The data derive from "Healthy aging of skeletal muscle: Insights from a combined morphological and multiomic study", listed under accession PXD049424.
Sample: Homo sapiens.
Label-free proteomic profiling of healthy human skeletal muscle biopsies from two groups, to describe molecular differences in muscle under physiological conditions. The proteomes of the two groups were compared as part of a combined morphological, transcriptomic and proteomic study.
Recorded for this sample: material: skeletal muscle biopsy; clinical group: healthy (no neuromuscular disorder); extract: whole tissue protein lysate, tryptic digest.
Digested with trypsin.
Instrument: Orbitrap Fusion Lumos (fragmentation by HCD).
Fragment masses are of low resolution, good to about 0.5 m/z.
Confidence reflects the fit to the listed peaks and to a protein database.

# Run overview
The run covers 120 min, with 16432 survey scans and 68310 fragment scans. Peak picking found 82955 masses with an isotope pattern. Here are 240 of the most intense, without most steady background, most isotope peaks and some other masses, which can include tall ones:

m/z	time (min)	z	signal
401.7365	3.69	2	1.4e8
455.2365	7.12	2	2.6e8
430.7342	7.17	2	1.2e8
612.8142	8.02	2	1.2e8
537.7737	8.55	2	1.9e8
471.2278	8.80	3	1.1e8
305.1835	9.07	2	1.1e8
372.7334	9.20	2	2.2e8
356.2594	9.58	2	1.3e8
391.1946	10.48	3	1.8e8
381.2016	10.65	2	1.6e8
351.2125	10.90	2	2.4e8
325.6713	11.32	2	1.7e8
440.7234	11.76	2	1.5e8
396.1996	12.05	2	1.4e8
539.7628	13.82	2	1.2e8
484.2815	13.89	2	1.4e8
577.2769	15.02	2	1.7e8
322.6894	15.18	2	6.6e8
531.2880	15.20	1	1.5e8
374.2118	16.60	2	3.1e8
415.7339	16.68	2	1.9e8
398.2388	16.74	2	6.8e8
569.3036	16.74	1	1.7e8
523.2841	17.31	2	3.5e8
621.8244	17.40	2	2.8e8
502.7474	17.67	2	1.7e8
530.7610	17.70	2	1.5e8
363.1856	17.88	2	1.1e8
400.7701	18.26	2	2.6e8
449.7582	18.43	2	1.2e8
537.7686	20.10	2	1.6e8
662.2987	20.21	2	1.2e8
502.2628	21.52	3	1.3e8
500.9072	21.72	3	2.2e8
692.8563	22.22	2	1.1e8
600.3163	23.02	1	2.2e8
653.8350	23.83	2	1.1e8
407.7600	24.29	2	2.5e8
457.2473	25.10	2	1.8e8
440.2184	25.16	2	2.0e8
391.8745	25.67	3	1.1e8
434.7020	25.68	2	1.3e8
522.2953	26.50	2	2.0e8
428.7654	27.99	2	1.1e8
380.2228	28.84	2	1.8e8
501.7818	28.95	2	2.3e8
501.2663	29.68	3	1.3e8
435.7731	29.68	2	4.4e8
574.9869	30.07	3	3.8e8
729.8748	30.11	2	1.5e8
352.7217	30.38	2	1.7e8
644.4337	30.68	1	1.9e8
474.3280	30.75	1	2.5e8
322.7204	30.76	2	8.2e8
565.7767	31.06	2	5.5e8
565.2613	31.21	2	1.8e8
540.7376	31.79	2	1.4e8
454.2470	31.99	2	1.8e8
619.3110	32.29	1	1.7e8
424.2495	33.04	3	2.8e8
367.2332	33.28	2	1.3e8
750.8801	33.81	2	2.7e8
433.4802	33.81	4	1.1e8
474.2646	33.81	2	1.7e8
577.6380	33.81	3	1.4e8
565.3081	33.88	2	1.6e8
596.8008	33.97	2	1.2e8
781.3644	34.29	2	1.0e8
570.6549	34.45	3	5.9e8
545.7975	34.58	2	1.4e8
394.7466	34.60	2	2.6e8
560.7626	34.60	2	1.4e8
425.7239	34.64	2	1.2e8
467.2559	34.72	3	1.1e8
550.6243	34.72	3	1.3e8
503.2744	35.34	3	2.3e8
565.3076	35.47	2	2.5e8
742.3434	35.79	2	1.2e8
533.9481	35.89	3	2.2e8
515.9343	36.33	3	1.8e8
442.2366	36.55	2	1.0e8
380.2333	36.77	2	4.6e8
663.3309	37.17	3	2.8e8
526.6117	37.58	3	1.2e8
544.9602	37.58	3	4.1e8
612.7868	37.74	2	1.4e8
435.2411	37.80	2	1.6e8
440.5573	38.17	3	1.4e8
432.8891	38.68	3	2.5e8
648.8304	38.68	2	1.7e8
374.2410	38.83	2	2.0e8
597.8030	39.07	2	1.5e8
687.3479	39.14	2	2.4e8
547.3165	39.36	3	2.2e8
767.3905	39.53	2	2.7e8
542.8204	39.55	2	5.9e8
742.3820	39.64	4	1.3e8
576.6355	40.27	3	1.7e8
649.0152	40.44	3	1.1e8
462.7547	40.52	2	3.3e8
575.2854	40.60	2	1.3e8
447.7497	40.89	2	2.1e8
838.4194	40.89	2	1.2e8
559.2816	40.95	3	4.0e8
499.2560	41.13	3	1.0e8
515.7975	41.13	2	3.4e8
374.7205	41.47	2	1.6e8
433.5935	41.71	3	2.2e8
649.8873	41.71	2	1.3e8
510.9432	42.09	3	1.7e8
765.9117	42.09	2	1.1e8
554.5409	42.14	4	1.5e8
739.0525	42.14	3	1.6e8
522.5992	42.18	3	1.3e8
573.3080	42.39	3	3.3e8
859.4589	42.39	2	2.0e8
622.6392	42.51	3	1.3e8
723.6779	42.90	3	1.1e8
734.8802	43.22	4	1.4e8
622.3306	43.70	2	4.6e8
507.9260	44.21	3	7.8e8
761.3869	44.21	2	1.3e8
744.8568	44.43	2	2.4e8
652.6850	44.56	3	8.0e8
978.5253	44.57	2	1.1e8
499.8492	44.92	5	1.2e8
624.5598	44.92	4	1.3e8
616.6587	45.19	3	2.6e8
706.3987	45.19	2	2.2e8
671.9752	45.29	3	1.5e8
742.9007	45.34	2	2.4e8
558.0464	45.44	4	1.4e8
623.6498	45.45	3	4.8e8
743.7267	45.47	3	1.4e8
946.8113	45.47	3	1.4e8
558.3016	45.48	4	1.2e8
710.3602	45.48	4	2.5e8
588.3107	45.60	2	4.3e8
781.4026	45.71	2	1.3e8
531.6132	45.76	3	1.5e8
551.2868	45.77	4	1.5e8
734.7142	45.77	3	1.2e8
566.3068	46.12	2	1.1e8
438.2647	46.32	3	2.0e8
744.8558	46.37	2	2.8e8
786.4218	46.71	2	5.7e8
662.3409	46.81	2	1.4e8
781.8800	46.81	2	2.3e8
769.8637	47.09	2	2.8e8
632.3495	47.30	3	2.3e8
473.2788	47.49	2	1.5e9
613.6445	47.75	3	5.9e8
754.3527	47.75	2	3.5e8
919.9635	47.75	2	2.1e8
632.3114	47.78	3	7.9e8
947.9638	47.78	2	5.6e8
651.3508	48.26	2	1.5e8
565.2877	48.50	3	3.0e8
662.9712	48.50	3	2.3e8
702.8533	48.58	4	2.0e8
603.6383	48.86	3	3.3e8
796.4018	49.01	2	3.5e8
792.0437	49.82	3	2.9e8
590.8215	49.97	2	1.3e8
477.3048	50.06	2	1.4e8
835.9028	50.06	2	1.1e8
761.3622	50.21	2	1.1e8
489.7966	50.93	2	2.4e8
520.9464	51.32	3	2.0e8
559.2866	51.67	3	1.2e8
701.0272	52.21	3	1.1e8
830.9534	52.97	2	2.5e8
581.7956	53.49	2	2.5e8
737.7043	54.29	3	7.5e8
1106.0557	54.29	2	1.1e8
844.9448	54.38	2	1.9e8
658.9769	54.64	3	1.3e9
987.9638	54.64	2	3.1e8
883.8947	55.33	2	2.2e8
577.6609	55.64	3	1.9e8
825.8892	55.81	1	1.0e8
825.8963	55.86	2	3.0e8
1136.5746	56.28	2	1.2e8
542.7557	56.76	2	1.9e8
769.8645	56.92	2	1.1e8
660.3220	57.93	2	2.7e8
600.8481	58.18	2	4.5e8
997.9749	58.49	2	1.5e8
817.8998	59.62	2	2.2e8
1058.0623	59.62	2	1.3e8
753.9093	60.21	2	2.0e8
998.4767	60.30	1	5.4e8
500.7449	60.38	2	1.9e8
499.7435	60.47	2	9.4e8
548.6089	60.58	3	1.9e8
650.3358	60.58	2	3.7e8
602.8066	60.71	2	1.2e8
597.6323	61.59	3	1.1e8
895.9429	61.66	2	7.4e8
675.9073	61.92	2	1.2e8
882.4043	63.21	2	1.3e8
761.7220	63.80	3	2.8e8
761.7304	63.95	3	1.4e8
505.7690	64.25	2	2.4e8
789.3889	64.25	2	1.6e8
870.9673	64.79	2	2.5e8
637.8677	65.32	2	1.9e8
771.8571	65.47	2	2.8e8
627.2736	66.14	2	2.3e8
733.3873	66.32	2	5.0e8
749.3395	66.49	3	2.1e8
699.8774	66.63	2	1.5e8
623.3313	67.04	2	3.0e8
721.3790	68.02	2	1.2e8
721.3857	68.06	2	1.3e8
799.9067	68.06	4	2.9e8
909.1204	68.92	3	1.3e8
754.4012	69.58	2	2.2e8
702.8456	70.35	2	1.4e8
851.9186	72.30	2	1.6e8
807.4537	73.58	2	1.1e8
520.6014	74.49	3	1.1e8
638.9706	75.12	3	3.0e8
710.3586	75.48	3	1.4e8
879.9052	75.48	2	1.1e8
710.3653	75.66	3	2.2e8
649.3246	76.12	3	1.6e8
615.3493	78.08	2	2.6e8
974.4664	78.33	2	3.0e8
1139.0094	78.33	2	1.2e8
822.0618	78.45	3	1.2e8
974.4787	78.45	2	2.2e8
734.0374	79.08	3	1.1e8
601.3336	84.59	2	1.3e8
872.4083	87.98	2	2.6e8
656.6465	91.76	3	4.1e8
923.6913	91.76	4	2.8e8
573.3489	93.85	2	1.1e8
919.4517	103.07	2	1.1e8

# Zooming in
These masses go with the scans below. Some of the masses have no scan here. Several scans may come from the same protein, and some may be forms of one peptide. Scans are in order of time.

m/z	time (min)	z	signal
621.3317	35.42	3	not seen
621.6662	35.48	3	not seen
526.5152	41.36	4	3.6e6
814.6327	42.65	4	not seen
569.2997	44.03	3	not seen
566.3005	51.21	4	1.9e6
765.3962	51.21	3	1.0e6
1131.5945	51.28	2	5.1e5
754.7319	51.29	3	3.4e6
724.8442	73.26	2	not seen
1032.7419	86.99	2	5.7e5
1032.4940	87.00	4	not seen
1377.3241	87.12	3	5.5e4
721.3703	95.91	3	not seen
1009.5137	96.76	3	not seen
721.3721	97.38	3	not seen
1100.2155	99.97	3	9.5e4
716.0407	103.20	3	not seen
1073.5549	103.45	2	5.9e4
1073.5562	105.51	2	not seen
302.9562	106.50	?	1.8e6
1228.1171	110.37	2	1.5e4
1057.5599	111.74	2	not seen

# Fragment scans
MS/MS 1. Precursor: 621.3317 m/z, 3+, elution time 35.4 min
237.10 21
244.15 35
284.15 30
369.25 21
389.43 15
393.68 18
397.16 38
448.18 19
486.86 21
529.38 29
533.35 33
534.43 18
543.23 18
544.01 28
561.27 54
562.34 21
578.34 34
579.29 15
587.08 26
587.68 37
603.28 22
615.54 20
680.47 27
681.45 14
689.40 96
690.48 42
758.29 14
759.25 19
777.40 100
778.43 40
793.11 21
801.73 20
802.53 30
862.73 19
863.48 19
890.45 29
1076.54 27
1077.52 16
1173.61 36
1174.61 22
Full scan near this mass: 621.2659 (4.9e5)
Annotation:
393.68,b7++
448.18,b4
486.86,b9++
533.35,a5
543.23,b10++ or b5-H2O
561.27,b5
562.34,b5 M+1
578.34,y11-H2O++
579.29,y5
587.68,y11++
615.54,parent-H2O+++
680.47,y6
681.45,y6 M+1
689.40,b6
690.48,b6 M+1
758.29,b14++
777.40,y7
778.43,y7 M+1
793.11,b15-H2O++
801.73,b15++
890.45,y8
1076.54,y10
1077.52,y10 M+1
1173.61,y11
1174.61,y11 M+1
Peptide call: RYAGLKPGELPTCESLK
Match confidence: high, 90%
Source protein: Phosphoglycerate mutase 2 (PGAM2, P15259)

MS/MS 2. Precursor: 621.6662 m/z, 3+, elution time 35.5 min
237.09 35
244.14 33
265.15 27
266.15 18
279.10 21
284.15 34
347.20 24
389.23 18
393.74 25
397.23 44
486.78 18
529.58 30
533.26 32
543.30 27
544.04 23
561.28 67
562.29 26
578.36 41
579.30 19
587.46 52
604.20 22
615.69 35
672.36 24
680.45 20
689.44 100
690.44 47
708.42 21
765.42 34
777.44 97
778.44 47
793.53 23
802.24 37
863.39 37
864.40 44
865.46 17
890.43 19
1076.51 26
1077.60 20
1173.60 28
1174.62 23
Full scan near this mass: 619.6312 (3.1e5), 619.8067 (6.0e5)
Annotation:
347.20,y3
389.23,y7++ or b11-H2O+++
393.74,b7++
486.78,b9++
543.30,b10++ or b5-H2O
561.28,b5
579.30,y5
587.46,y11++
615.69,parent-H2O+++
672.36,b6-NH3
680.45,y6
689.44,b6
690.44,b6 M+1
777.44,y7
778.44,y7 M+1
802.24,b15++
890.43,y8
1076.51,y10
1077.60,y10 M+1
1173.60,y11
1174.62,y11 M+1
Peptide call: RYAGLKPGELPTCESLK isolated at M+1
Match confidence: high, 90%
Source protein: Phosphoglycerate mutase 2 (PGAM2, P15259)

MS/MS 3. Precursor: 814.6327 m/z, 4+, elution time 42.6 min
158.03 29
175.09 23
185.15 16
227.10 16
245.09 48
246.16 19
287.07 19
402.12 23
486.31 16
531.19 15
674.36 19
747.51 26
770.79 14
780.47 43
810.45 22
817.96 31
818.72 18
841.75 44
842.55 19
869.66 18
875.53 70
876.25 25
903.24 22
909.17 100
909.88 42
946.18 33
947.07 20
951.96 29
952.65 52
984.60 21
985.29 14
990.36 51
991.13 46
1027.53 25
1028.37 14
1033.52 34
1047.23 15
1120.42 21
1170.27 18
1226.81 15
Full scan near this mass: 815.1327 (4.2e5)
Annotation:
158.03,y1-NH3
175.09,y1
287.07,b3
531.19,y11++
674.36,y6
810.45,parent-H2O++++
946.18,b18-H2O++
990.36,y10
Peptide call: GTQIEENPLEENILAGEAASQAGDSGNEAANR
Match confidence: low, 60%
Source protein: Ankyrin repeat and IBR domain-containing protein 1 (ANKIB1, Q9P2G1), if the peptide is right

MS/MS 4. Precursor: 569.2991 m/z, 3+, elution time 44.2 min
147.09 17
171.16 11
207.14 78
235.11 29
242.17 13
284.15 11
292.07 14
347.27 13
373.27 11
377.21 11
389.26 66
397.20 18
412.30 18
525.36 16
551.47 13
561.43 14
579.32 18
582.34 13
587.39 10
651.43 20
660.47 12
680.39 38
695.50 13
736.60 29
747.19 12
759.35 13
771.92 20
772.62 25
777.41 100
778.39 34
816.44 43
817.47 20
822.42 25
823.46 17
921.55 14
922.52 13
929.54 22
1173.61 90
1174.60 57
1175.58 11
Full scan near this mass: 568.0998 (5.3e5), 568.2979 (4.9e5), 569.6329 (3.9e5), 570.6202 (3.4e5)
Against scan 1, the neutral mass is about 156.10 Da lighter. The peaks in common include scan 1's y5, y6, y7, y11 and y11++. Moved by the same mass: that scan's b4 to 292.07 (b3 here).
Annotation:
147.09,y1
207.14,a2
235.11,b2
242.17,y2-H2O
292.07,b3
347.27,y3
377.21,a4
389.26,y7++
579.32,y5
587.39,y11++
651.43,y12++
680.39,y6
736.60,y14++
759.35,y7-H2O
777.41,y7
778.39,y7 M+1
816.44,b8
817.47,b8 M+1
929.54,b9
1173.61,y11
1174.60,y11 M+1
Peptide call: YAGLKPGELPTCESLK
Match confidence: high, 90%
Source protein: Phosphoglycerate mutase 2 (PGAM2, P15259)

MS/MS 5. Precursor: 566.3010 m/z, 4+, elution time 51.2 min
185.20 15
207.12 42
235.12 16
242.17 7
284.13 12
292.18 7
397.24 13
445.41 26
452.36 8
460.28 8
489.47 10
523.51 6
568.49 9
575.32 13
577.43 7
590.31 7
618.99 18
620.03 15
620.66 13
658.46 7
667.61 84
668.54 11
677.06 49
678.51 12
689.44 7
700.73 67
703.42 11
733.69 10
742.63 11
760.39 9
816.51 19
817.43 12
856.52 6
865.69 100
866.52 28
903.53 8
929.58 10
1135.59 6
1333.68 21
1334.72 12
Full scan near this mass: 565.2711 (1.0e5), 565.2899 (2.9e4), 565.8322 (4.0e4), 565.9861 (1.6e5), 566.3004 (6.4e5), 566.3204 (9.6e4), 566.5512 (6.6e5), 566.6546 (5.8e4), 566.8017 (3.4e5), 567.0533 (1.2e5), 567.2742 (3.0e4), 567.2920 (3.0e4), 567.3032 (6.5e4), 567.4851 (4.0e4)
Against scan 4, this peptide measures about 556.30 Da heavier. Recurring here: that scan's b2 and b3. Shifted by that mass, divided by the ion's charge: scan 4's y1 to 703.42 (y6 here), y3 to 903.53 (y8 here), y5 to 1135.59 (y10 here), y7 to 1333.68 (y12 here), y7++ to 667.61 (y12++ here).
Annotation:
207.12,a2
235.12,b2
292.18,b3
445.41,y12+++
452.36,y8++
460.28,y4
568.49,y10++
575.32,y5
577.43,y16+++
618.99,y11++
658.46,y12-H2O++
667.61,y12++
677.06,y19+++
700.73,y20+++
703.42,y6
816.51,y7
817.43,y7 M+1
856.52,y16-H2O++
865.69,y16++
903.53,y8
929.58,b9 or y17++
1135.59,y10
1333.68,y12
1334.72,y12 M+1
Peptide call: YAGLKPGELPTCESLKDTIAR
Match confidence: high, 90%
Source protein: Phosphoglycerate mutase 2 (PGAM2, P15259)

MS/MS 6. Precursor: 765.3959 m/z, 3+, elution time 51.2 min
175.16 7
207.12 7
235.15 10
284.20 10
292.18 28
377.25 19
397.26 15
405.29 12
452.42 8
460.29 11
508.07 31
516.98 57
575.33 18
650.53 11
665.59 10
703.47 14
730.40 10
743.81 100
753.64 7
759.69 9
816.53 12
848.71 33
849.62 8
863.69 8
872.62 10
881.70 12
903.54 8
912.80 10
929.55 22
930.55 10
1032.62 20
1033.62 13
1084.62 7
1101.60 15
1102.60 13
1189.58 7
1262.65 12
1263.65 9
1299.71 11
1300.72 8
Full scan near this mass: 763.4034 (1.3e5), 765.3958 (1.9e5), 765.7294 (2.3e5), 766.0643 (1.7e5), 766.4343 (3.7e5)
Annotation:
175.16,y1
207.12,a2
235.15,b2
292.18,b3
377.25,a4
405.29,b4
452.42,y8++
460.29,y4
516.98,y9++
575.33,y5
703.47,y6
759.69,parent-H2O+++
816.53,y7
872.62,y16-H2O++
881.70,y16++
903.54,y8
929.55,b9
930.55,b9 M+1
1032.62,y9
1033.62,y9 M+1
1262.65,b12
1263.65,b12 M+1
Peptide call: YAGLKPGELPTC[+31.9898]ESLKDTIAR
Match confidence: very low, 35%
Source protein: Phosphoglycerate mutase 2 (PGAM2, P15259), if the peptide is right

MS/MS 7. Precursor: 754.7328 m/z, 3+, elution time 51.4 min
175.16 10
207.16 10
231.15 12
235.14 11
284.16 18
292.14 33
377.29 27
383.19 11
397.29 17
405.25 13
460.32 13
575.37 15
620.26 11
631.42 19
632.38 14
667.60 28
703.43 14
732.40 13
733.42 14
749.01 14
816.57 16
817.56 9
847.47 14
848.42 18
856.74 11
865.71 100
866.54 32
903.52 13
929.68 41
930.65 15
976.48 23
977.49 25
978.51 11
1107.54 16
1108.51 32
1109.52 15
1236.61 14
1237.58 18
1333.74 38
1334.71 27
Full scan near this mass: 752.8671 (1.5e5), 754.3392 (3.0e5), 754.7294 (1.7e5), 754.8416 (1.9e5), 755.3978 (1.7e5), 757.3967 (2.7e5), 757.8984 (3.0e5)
The same neutral mass as scan 5, at another charge and at about the same time. Recurring here: that scan's y4, y5, y6, y7, y8, y12, y12++ and y16++.
Annotation:
175.16,y1
207.16,a2
235.14,b2
292.14,b3
377.29,a4
405.25,b4
460.32,y4
575.37,y5
620.26,y17+++
667.60,y12++
703.43,y6
749.01,parent-H2O+++
816.57,y7
817.56,y7 M+1
856.74,y16-H2O++
865.71,y16++
903.52,y8
929.68,y17++
1236.61,y11
1333.74,y12
1334.71,y12 M+1
Peptide call: YAGLKPGELPTCESLKDTIAR
Match confidence: high, 90%
Source protein: Phosphoglycerate mutase 2 (PGAM2, P15259)

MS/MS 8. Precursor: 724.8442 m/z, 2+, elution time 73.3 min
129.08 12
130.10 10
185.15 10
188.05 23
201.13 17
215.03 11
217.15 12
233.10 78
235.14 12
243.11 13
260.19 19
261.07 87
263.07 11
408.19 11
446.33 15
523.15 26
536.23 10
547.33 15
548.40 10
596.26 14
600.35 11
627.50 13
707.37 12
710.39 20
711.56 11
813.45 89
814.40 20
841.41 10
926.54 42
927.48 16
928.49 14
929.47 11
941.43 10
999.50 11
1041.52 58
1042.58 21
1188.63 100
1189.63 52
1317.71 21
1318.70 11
Annotation:
129.08,y1-H2O
233.10,a2
243.11,b2-H2O
260.19,y2
261.07,b2
408.19,b3
446.33,y4
523.15,b4
547.33,y5
710.39,y6
711.56,y6 M+1
813.45,y7
814.40,y7 M+1
926.54,y8
927.48,y8 M+1
1041.52,y9
1042.58,y9 M+1
1188.63,y10
1189.63,y10 M+1
1317.71,y11
1318.70,y11 M+1
Peptide call: MEFDICYTSVLK
Match confidence: high, 90%
Source protein: Phosphoglycerate mutase 2 (PGAM2, P15259)

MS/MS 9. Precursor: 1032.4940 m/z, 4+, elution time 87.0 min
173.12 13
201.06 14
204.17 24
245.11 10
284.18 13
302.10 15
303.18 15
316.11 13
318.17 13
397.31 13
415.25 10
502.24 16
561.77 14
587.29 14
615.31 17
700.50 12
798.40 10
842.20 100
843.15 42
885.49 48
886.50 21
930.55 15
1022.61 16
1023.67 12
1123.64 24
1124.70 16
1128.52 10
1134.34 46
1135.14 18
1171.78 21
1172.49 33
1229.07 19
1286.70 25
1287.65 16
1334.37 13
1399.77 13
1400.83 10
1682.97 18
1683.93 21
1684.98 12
Annotation: none
Peptide call: none found

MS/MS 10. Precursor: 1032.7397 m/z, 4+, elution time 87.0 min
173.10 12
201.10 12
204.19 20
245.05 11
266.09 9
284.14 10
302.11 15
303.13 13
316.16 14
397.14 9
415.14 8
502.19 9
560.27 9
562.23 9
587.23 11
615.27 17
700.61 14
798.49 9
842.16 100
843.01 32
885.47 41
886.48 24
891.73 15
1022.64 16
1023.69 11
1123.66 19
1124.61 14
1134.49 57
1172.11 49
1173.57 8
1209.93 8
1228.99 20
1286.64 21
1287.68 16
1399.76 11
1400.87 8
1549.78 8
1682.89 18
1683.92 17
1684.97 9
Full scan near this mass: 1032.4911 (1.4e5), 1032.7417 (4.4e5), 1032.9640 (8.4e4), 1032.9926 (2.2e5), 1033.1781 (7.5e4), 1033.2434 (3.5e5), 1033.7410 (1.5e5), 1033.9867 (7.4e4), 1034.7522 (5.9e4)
Annotation:
173.10,a2
201.10,b2
204.19,y2
316.16,b3
502.19,b5
560.27,y5
562.23,y10++
587.23,a6
615.27,b6
700.61,y12++
842.16,y15++
885.47,y8
886.48,y8 M+1
891.73,y16++
1022.64,y9
1023.69,y9 M+1
1123.66,y10
1124.61,y10 M+1
1134.49,y32+++
1172.11,y33+++
1209.93,y34+++
1228.99,y35+++
1286.64,y11
1287.68,y11 M+1
1399.76,y12
1400.87,y12 M+1
1682.89,y15
1683.92,y15 M+1
Peptide call: AEDEGIICVEGM[+15.9949]AGGAVHIDYN[-17.0265]CVPSVIYTHPEVAWVGK
Match confidence: very low, 30%
Source protein: Dihydrolipoyl dehydrogenase, mitochondrial (DLD, P09622), if the peptide is right

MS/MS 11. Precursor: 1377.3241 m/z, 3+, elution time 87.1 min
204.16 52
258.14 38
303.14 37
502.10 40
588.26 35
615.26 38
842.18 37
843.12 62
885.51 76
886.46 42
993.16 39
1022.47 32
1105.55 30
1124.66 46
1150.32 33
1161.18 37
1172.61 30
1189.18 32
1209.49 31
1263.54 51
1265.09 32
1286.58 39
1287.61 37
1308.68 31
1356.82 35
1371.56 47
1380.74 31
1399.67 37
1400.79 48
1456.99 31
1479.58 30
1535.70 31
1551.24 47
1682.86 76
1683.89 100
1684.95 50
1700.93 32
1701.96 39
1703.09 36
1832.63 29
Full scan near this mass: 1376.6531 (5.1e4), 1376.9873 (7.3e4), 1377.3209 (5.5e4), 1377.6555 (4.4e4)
Annotation:
204.16,y2
303.14,y3
502.10,b5
615.26,b6
843.12,y22+++
885.51,y8
886.46,y8 M+1
1022.47,y9
1286.58,y11
1287.61,y11 M+1
1399.67,y12
1535.70,y29++
1682.86,y15
Peptide call: AEDEGIICVEGMAGGAVHIDYNCVPSVIYTHPEVAWVGK isolated at M+1
Match confidence: high, 90%
Source protein: Dihydrolipoyl dehydrogenase, mitochondrial (DLD, P09622)

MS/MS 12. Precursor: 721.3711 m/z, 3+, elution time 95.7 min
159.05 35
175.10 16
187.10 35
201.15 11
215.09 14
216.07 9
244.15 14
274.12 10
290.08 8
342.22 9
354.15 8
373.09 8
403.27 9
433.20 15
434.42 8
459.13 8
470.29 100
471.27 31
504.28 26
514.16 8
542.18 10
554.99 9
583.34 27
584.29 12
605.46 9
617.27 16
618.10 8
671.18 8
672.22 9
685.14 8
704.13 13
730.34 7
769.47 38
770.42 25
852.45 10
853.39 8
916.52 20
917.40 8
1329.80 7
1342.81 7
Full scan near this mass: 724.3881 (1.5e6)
Annotation:
159.05,Imm-W
175.10,y1
187.10,a2
215.09,b2
274.12,y2
373.09,y3
433.20,b3
470.29,y4
471.27,y4 M+1
504.28,b4
583.34,y5
584.29,y5 M+1
617.27,b5
618.10,b5 M+1
730.34,b6
769.47,y6
916.52,y7
917.40,y7 M+1
Peptide call: TLW[Dioxidation]AILDGTDQM[Oxidation]WLPVVR
Match confidence: high, 90%
Source protein: Phosphoglycerate mutase 2 (PGAM2, P15259)

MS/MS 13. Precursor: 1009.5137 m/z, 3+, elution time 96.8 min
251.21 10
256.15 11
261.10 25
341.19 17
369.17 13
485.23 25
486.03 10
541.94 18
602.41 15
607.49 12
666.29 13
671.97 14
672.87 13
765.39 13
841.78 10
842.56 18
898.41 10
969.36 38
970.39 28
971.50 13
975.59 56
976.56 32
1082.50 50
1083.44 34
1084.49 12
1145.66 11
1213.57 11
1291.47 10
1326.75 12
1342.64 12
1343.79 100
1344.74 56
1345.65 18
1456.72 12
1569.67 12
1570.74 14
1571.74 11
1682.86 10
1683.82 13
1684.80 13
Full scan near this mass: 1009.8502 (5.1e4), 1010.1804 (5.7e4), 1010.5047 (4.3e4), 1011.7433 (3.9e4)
Annotation:
251.21,b2
261.10,y2
485.23,y4-H2O or b9++
541.94,b10++
607.49,b11++
666.29,y5
671.97,b12++
765.39,y6
842.56,b15++
898.41,b8
969.36,b9
970.39,b9 M+1
975.59,y8
976.56,y8 M+1
1082.50,b10
1083.44,b10 M+1
1145.66,y10
1213.57,b11
1326.75,y12-NH3
1342.64,b12
1343.79,y12
1344.74,y12 M+1
1456.72,y13
1570.74,b14
1571.74,b14 M+1
1683.82,b15
1684.80,b15 M+1
Peptide call: HLEGMSDQAIMELN[Deamidated]LPTGIPIVYELNK
Match confidence: low, 40%
Other candidates: HLEGMSDQAIMELNLPTGIPIVYELNK isolated at M+1, very low, 35%
Either deamidation, or the instrument picked a heavier isotope.
Source protein: Phosphoglycerate mutase 2 (PGAM2, P15259), if the peptide is right

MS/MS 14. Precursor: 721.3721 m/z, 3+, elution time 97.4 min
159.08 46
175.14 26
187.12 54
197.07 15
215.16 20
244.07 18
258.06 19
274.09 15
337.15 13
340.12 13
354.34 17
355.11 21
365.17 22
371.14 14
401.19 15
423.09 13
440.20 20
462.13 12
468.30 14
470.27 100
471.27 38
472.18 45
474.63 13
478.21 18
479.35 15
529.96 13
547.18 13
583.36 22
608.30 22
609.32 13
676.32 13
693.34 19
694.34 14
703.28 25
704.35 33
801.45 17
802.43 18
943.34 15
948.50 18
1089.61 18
Same precursor as scan 12, but 2 min later. A modification may sit on another residue here, which would move the fragments between the two sites. The peaks in common include that scan's b2, y1, y2, y4 and y5.
Annotation:
159.08,Imm-W
175.14,y1
187.12,a2
197.07,b2-H2O
215.16,b2
274.09,y2
401.19,b3
470.27,y4
471.27,y4 M+1
472.18,b4
583.36,y5
608.30,b11++
801.45,y6
948.50,y7
Peptide call: TLWAILDGTDQM[Oxidation]W[Dioxidation]LPVVR
Match confidence: high, 90%
Source protein: Phosphoglycerate mutase 2 (PGAM2, P15259)

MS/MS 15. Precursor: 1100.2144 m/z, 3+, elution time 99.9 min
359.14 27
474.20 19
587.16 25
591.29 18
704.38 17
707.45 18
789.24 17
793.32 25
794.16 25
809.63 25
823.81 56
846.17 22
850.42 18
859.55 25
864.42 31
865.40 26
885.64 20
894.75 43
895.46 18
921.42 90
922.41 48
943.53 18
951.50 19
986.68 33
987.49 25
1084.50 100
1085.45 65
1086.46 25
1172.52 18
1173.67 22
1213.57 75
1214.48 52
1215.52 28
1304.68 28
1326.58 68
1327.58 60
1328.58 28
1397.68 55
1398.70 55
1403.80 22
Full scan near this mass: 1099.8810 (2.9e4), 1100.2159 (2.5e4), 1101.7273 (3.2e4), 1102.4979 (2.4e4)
Annotation:
359.14,y3
474.20,y4
587.16,b13++
591.29,b6
704.38,b7
793.32,y7
823.81,b17++
850.42,b18-NH3++ or b18-H2O++
864.42,y8
885.64,b19-H2O++
894.75,b19++
921.42,y9
922.41,y9 M+1
951.50,b20++
986.68,b21++ or b11
1084.50,y10
1085.45,y10 M+1
1172.52,b13
1213.57,y11
1214.48,y11 M+1
1326.58,y12
1327.58,y12 M+1
1397.68,y13
1398.70,y13 M+1
1403.80,b29-H2O++
Peptide call: VLGAHILGPGAGEMVNEAALALEYGASCEDIAR isolated at M+1
Match confidence: very low, 25%
Other candidates: VLGAHILGPGAGEMVN[+0.9840]EAALALEYGASCEDIAR, very low, 10%
Either deamidation, or the instrument picked a heavier isotope.
Source protein: Dihydrolipoyl dehydrogenase, mitochondrial (DLD, P09622), if the peptide is right

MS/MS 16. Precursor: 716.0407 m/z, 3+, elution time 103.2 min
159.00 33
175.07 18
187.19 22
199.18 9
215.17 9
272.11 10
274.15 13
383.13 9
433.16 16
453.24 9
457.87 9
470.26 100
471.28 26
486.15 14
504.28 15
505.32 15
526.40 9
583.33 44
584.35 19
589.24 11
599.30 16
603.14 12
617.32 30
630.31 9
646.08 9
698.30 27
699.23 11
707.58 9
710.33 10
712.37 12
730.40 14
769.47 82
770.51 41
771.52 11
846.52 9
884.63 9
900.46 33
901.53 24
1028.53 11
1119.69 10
Relative to scan 12, this peptide measures about 15.99 Da lighter. The peaks in common include scan 12's b4, b5, b6, y1, y2, y4, y5 and y6. Moved by the same mass: that scan's y7 to 900.46.
Annotation:
159.00,Imm-W
175.07,y1
187.19,a2 or y3++
215.17,b2
274.15,y2
433.16,b3
453.24,y4-NH3
470.26,y4
471.28,y4 M+1
486.15,b4-H2O
504.28,b4
583.33,y5
584.35,y5 M+1
599.30,b5-H2O
617.32,b5
710.33,parent-H2O+++
712.37,b6-H2O
730.40,b6
769.47,y6
770.51,y6 M+1
900.46,y7
901.53,y7 M+1
1028.53,y8
Peptide call: TLW[Dioxidation]AILDGTDQMWLPVVR
Match confidence: high, 90%
Source protein: Phosphoglycerate mutase 2 (PGAM2, P15259)

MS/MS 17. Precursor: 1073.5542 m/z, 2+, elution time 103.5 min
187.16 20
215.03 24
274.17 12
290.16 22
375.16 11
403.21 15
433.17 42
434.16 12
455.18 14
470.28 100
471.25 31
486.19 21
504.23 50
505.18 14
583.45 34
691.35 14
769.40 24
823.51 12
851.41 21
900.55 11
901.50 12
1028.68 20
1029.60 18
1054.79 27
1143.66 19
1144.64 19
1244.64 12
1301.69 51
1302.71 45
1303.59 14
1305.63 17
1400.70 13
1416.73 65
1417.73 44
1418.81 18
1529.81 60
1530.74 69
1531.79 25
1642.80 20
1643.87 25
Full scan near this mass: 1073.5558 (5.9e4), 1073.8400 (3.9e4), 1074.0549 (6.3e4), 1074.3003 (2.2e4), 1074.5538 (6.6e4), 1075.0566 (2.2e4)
Same neutral mass as scan 16, at another charge and at about the same time. Shared peaks include that scan's b3, b4, y2, y4, y5, y6, y7 and y8.
Annotation:
187.16,a2
215.03,b2
274.17,y2
433.17,b3
434.16,b3 M+1
470.28,y4
471.25,y4 M+1
486.19,b4-H2O
504.23,b4
505.18,b4 M+1
583.45,y5
769.40,y6
900.55,y7
1028.68,y8
1143.66,y9
1244.64,y10
1301.69,y11
1302.71,y11 M+1
1416.73,y12
1417.73,y12 M+1
1529.81,y13
1530.74,y13 M+1
1642.80,y14
1643.87,y14 M+1
Peptide call: TLW[Dioxidation]AILDGTDQMWLPVVR
Match confidence: high, 90%
Source protein: Phosphoglycerate mutase 2 (PGAM2, P15259)

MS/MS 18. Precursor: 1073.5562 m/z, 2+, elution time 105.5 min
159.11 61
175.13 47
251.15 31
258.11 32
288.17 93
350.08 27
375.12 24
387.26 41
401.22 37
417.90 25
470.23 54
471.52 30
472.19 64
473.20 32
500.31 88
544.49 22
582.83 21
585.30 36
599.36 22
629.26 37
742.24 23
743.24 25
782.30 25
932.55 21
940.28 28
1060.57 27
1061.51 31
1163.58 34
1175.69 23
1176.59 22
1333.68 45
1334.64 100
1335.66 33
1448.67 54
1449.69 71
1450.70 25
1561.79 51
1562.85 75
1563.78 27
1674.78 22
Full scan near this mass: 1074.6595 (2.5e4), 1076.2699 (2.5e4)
Against scan 14, the neutral mass is about 16.00 Da lighter. The peaks in common include scan 14's b3, b4, y1 and y4. Moved by the same mass: scan 14's y7 to 932.55.
Annotation:
159.11,Imm-W
175.13,y1
401.22,b3
470.23,y4
472.19,b4
585.30,b5
932.55,y7
1060.57,y8
1175.69,y9
1333.68,y11
1448.67,y12
1561.79,y13
1674.78,y14
Peptide call: TLWAILDGTDQMW[Dioxidation]LPVVR
Match confidence: moderate, 80%
Other candidates: TLWAILDGTDQM[Dioxidation]WLPVVR, very low, 5%
Same sequence; the site is what is uncertain.
Source protein: Phosphoglycerate mutase 2 (PGAM2, P15259)

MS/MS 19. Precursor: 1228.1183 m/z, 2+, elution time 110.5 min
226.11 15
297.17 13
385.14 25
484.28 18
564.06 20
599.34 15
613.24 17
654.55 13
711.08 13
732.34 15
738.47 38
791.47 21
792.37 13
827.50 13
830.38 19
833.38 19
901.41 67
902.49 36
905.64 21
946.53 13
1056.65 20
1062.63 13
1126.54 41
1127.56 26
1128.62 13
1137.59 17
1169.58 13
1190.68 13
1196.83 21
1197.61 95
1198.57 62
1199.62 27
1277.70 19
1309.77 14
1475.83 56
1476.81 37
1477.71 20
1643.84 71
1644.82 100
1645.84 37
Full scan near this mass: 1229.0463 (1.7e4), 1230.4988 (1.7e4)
Annotation: none
Peptide call: not identified

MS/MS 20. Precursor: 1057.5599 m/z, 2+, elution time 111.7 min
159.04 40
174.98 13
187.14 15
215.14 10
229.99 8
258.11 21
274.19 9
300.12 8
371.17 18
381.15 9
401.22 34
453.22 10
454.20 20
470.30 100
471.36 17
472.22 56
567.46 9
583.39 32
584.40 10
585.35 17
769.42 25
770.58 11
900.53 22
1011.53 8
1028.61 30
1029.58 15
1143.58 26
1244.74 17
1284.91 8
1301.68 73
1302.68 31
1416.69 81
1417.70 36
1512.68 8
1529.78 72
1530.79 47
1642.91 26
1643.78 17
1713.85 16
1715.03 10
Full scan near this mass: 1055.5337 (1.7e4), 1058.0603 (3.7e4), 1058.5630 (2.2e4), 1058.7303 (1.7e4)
Compared with scan 17, the neutral mass is about 31.99 Da lighter. Recurring here: scan 17's y7, y8, y9, y10, y11, y12, y13 and y14. Moved by the same mass: that scan's b3 to 401.22, b4 to 472.22.
Annotation:
159.04,Imm-W
174.98,y1
187.14,a2
215.14,b2
274.19,y2
401.22,b3
453.22,y4-NH3
454.20,b4-H2O
470.30,y4
471.36,y4 M+1
472.22,b4
567.46,b5-H2O
583.39,y5
584.40,y5 M+1
585.35,b5
769.42,y6
770.58,y6 M+1
900.53,y7
1011.53,y8-NH3
1028.61,y8
1029.58,y8 M+1
1143.58,y9
1244.74,y10
1301.68,y11
1302.68,y11 M+1
1416.69,y12
1417.70,y12 M+1
1512.68,y13-NH3
1529.78,y13
1530.79,y13 M+1
1642.91,y14
1643.78,y14 M+1
1713.85,y15
1715.03,y15 M+1
Peptide call: TLWAILDGTDQMWLPVVR
Match confidence: very high, 99%
Source protein: Phosphoglycerate mutase 2 (PGAM2, P15259)

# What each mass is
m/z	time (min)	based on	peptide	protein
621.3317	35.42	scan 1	RYAGLKPGELPTCESLK	PGAM2
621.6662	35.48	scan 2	RYAGLKPGELPTCESLK isolated at M+1	PGAM2
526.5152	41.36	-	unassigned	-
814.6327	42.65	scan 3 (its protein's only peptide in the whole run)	GTQIEENPLEENILAGEAASQAGDSGNEAANR (uncertain)	ANKIB1, if the peptide is right (rests on one peptide)
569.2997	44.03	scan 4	YAGLKPGELPTCESLK	PGAM2
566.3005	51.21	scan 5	YAGLKPGELPTCESLKDTIAR	PGAM2
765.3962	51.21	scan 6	YAGLKPGELPTC[+31.9898]ESLKDTIAR (only a guess)	PGAM2, if the peptide is right
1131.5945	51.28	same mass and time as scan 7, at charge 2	YAGLKPGELPTCESLKDTIAR	PGAM2
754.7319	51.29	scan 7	YAGLKPGELPTCESLKDTIAR	PGAM2
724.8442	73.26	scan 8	MEFDICYTSVLK	PGAM2
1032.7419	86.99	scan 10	AEDEGIICVEGM[+15.9949]AGGAVHIDYN[-17.0265]CVPSVIYTHPEVAWVGK (only a guess)	DLD, if the peptide is right
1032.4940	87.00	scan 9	unassigned	-
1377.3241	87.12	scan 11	AEDEGIICVEGMAGGAVHIDYNCVPSVIYTHPEVAWVGK isolated at M+1	DLD
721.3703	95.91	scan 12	TLW[Dioxidation]AILDGTDQM[Oxidation]WLPVVR	PGAM2
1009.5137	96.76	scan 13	HLEGMSDQAIMELN[Deamidated]LPTGIPIVYELNK (only a guess)	PGAM2, if the peptide is right
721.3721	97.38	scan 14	TLWAILDGTDQM[Oxidation]W[Dioxidation]LPVVR	PGAM2
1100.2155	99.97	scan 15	VLGAHILGPGAGEMVNEAALALEYGASCEDIAR isolated at M+1 (only a guess)	DLD, if the peptide is right
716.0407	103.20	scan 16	TLW[Dioxidation]AILDGTDQMWLPVVR	PGAM2
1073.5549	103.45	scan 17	TLW[Dioxidation]AILDGTDQMWLPVVR	PGAM2
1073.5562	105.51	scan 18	TLWAILDGTDQMW[Dioxidation]LPVVR (site uncertain)	PGAM2
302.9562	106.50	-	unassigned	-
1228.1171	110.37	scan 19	unassigned	-
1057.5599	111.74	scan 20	TLWAILDGTDQMWLPVVR	PGAM2

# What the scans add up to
- Scans 1, 2, 4, 5, 7, 8, 12, 14, 16, 17, 18 and 20: 5 peptides of Phosphoglycerate mutase 2 (PGAM2, P15259). These scans cover residues 50-61, 66-83 and 141-162 of its 253 residues. Scans 6 and 13 may belong here too.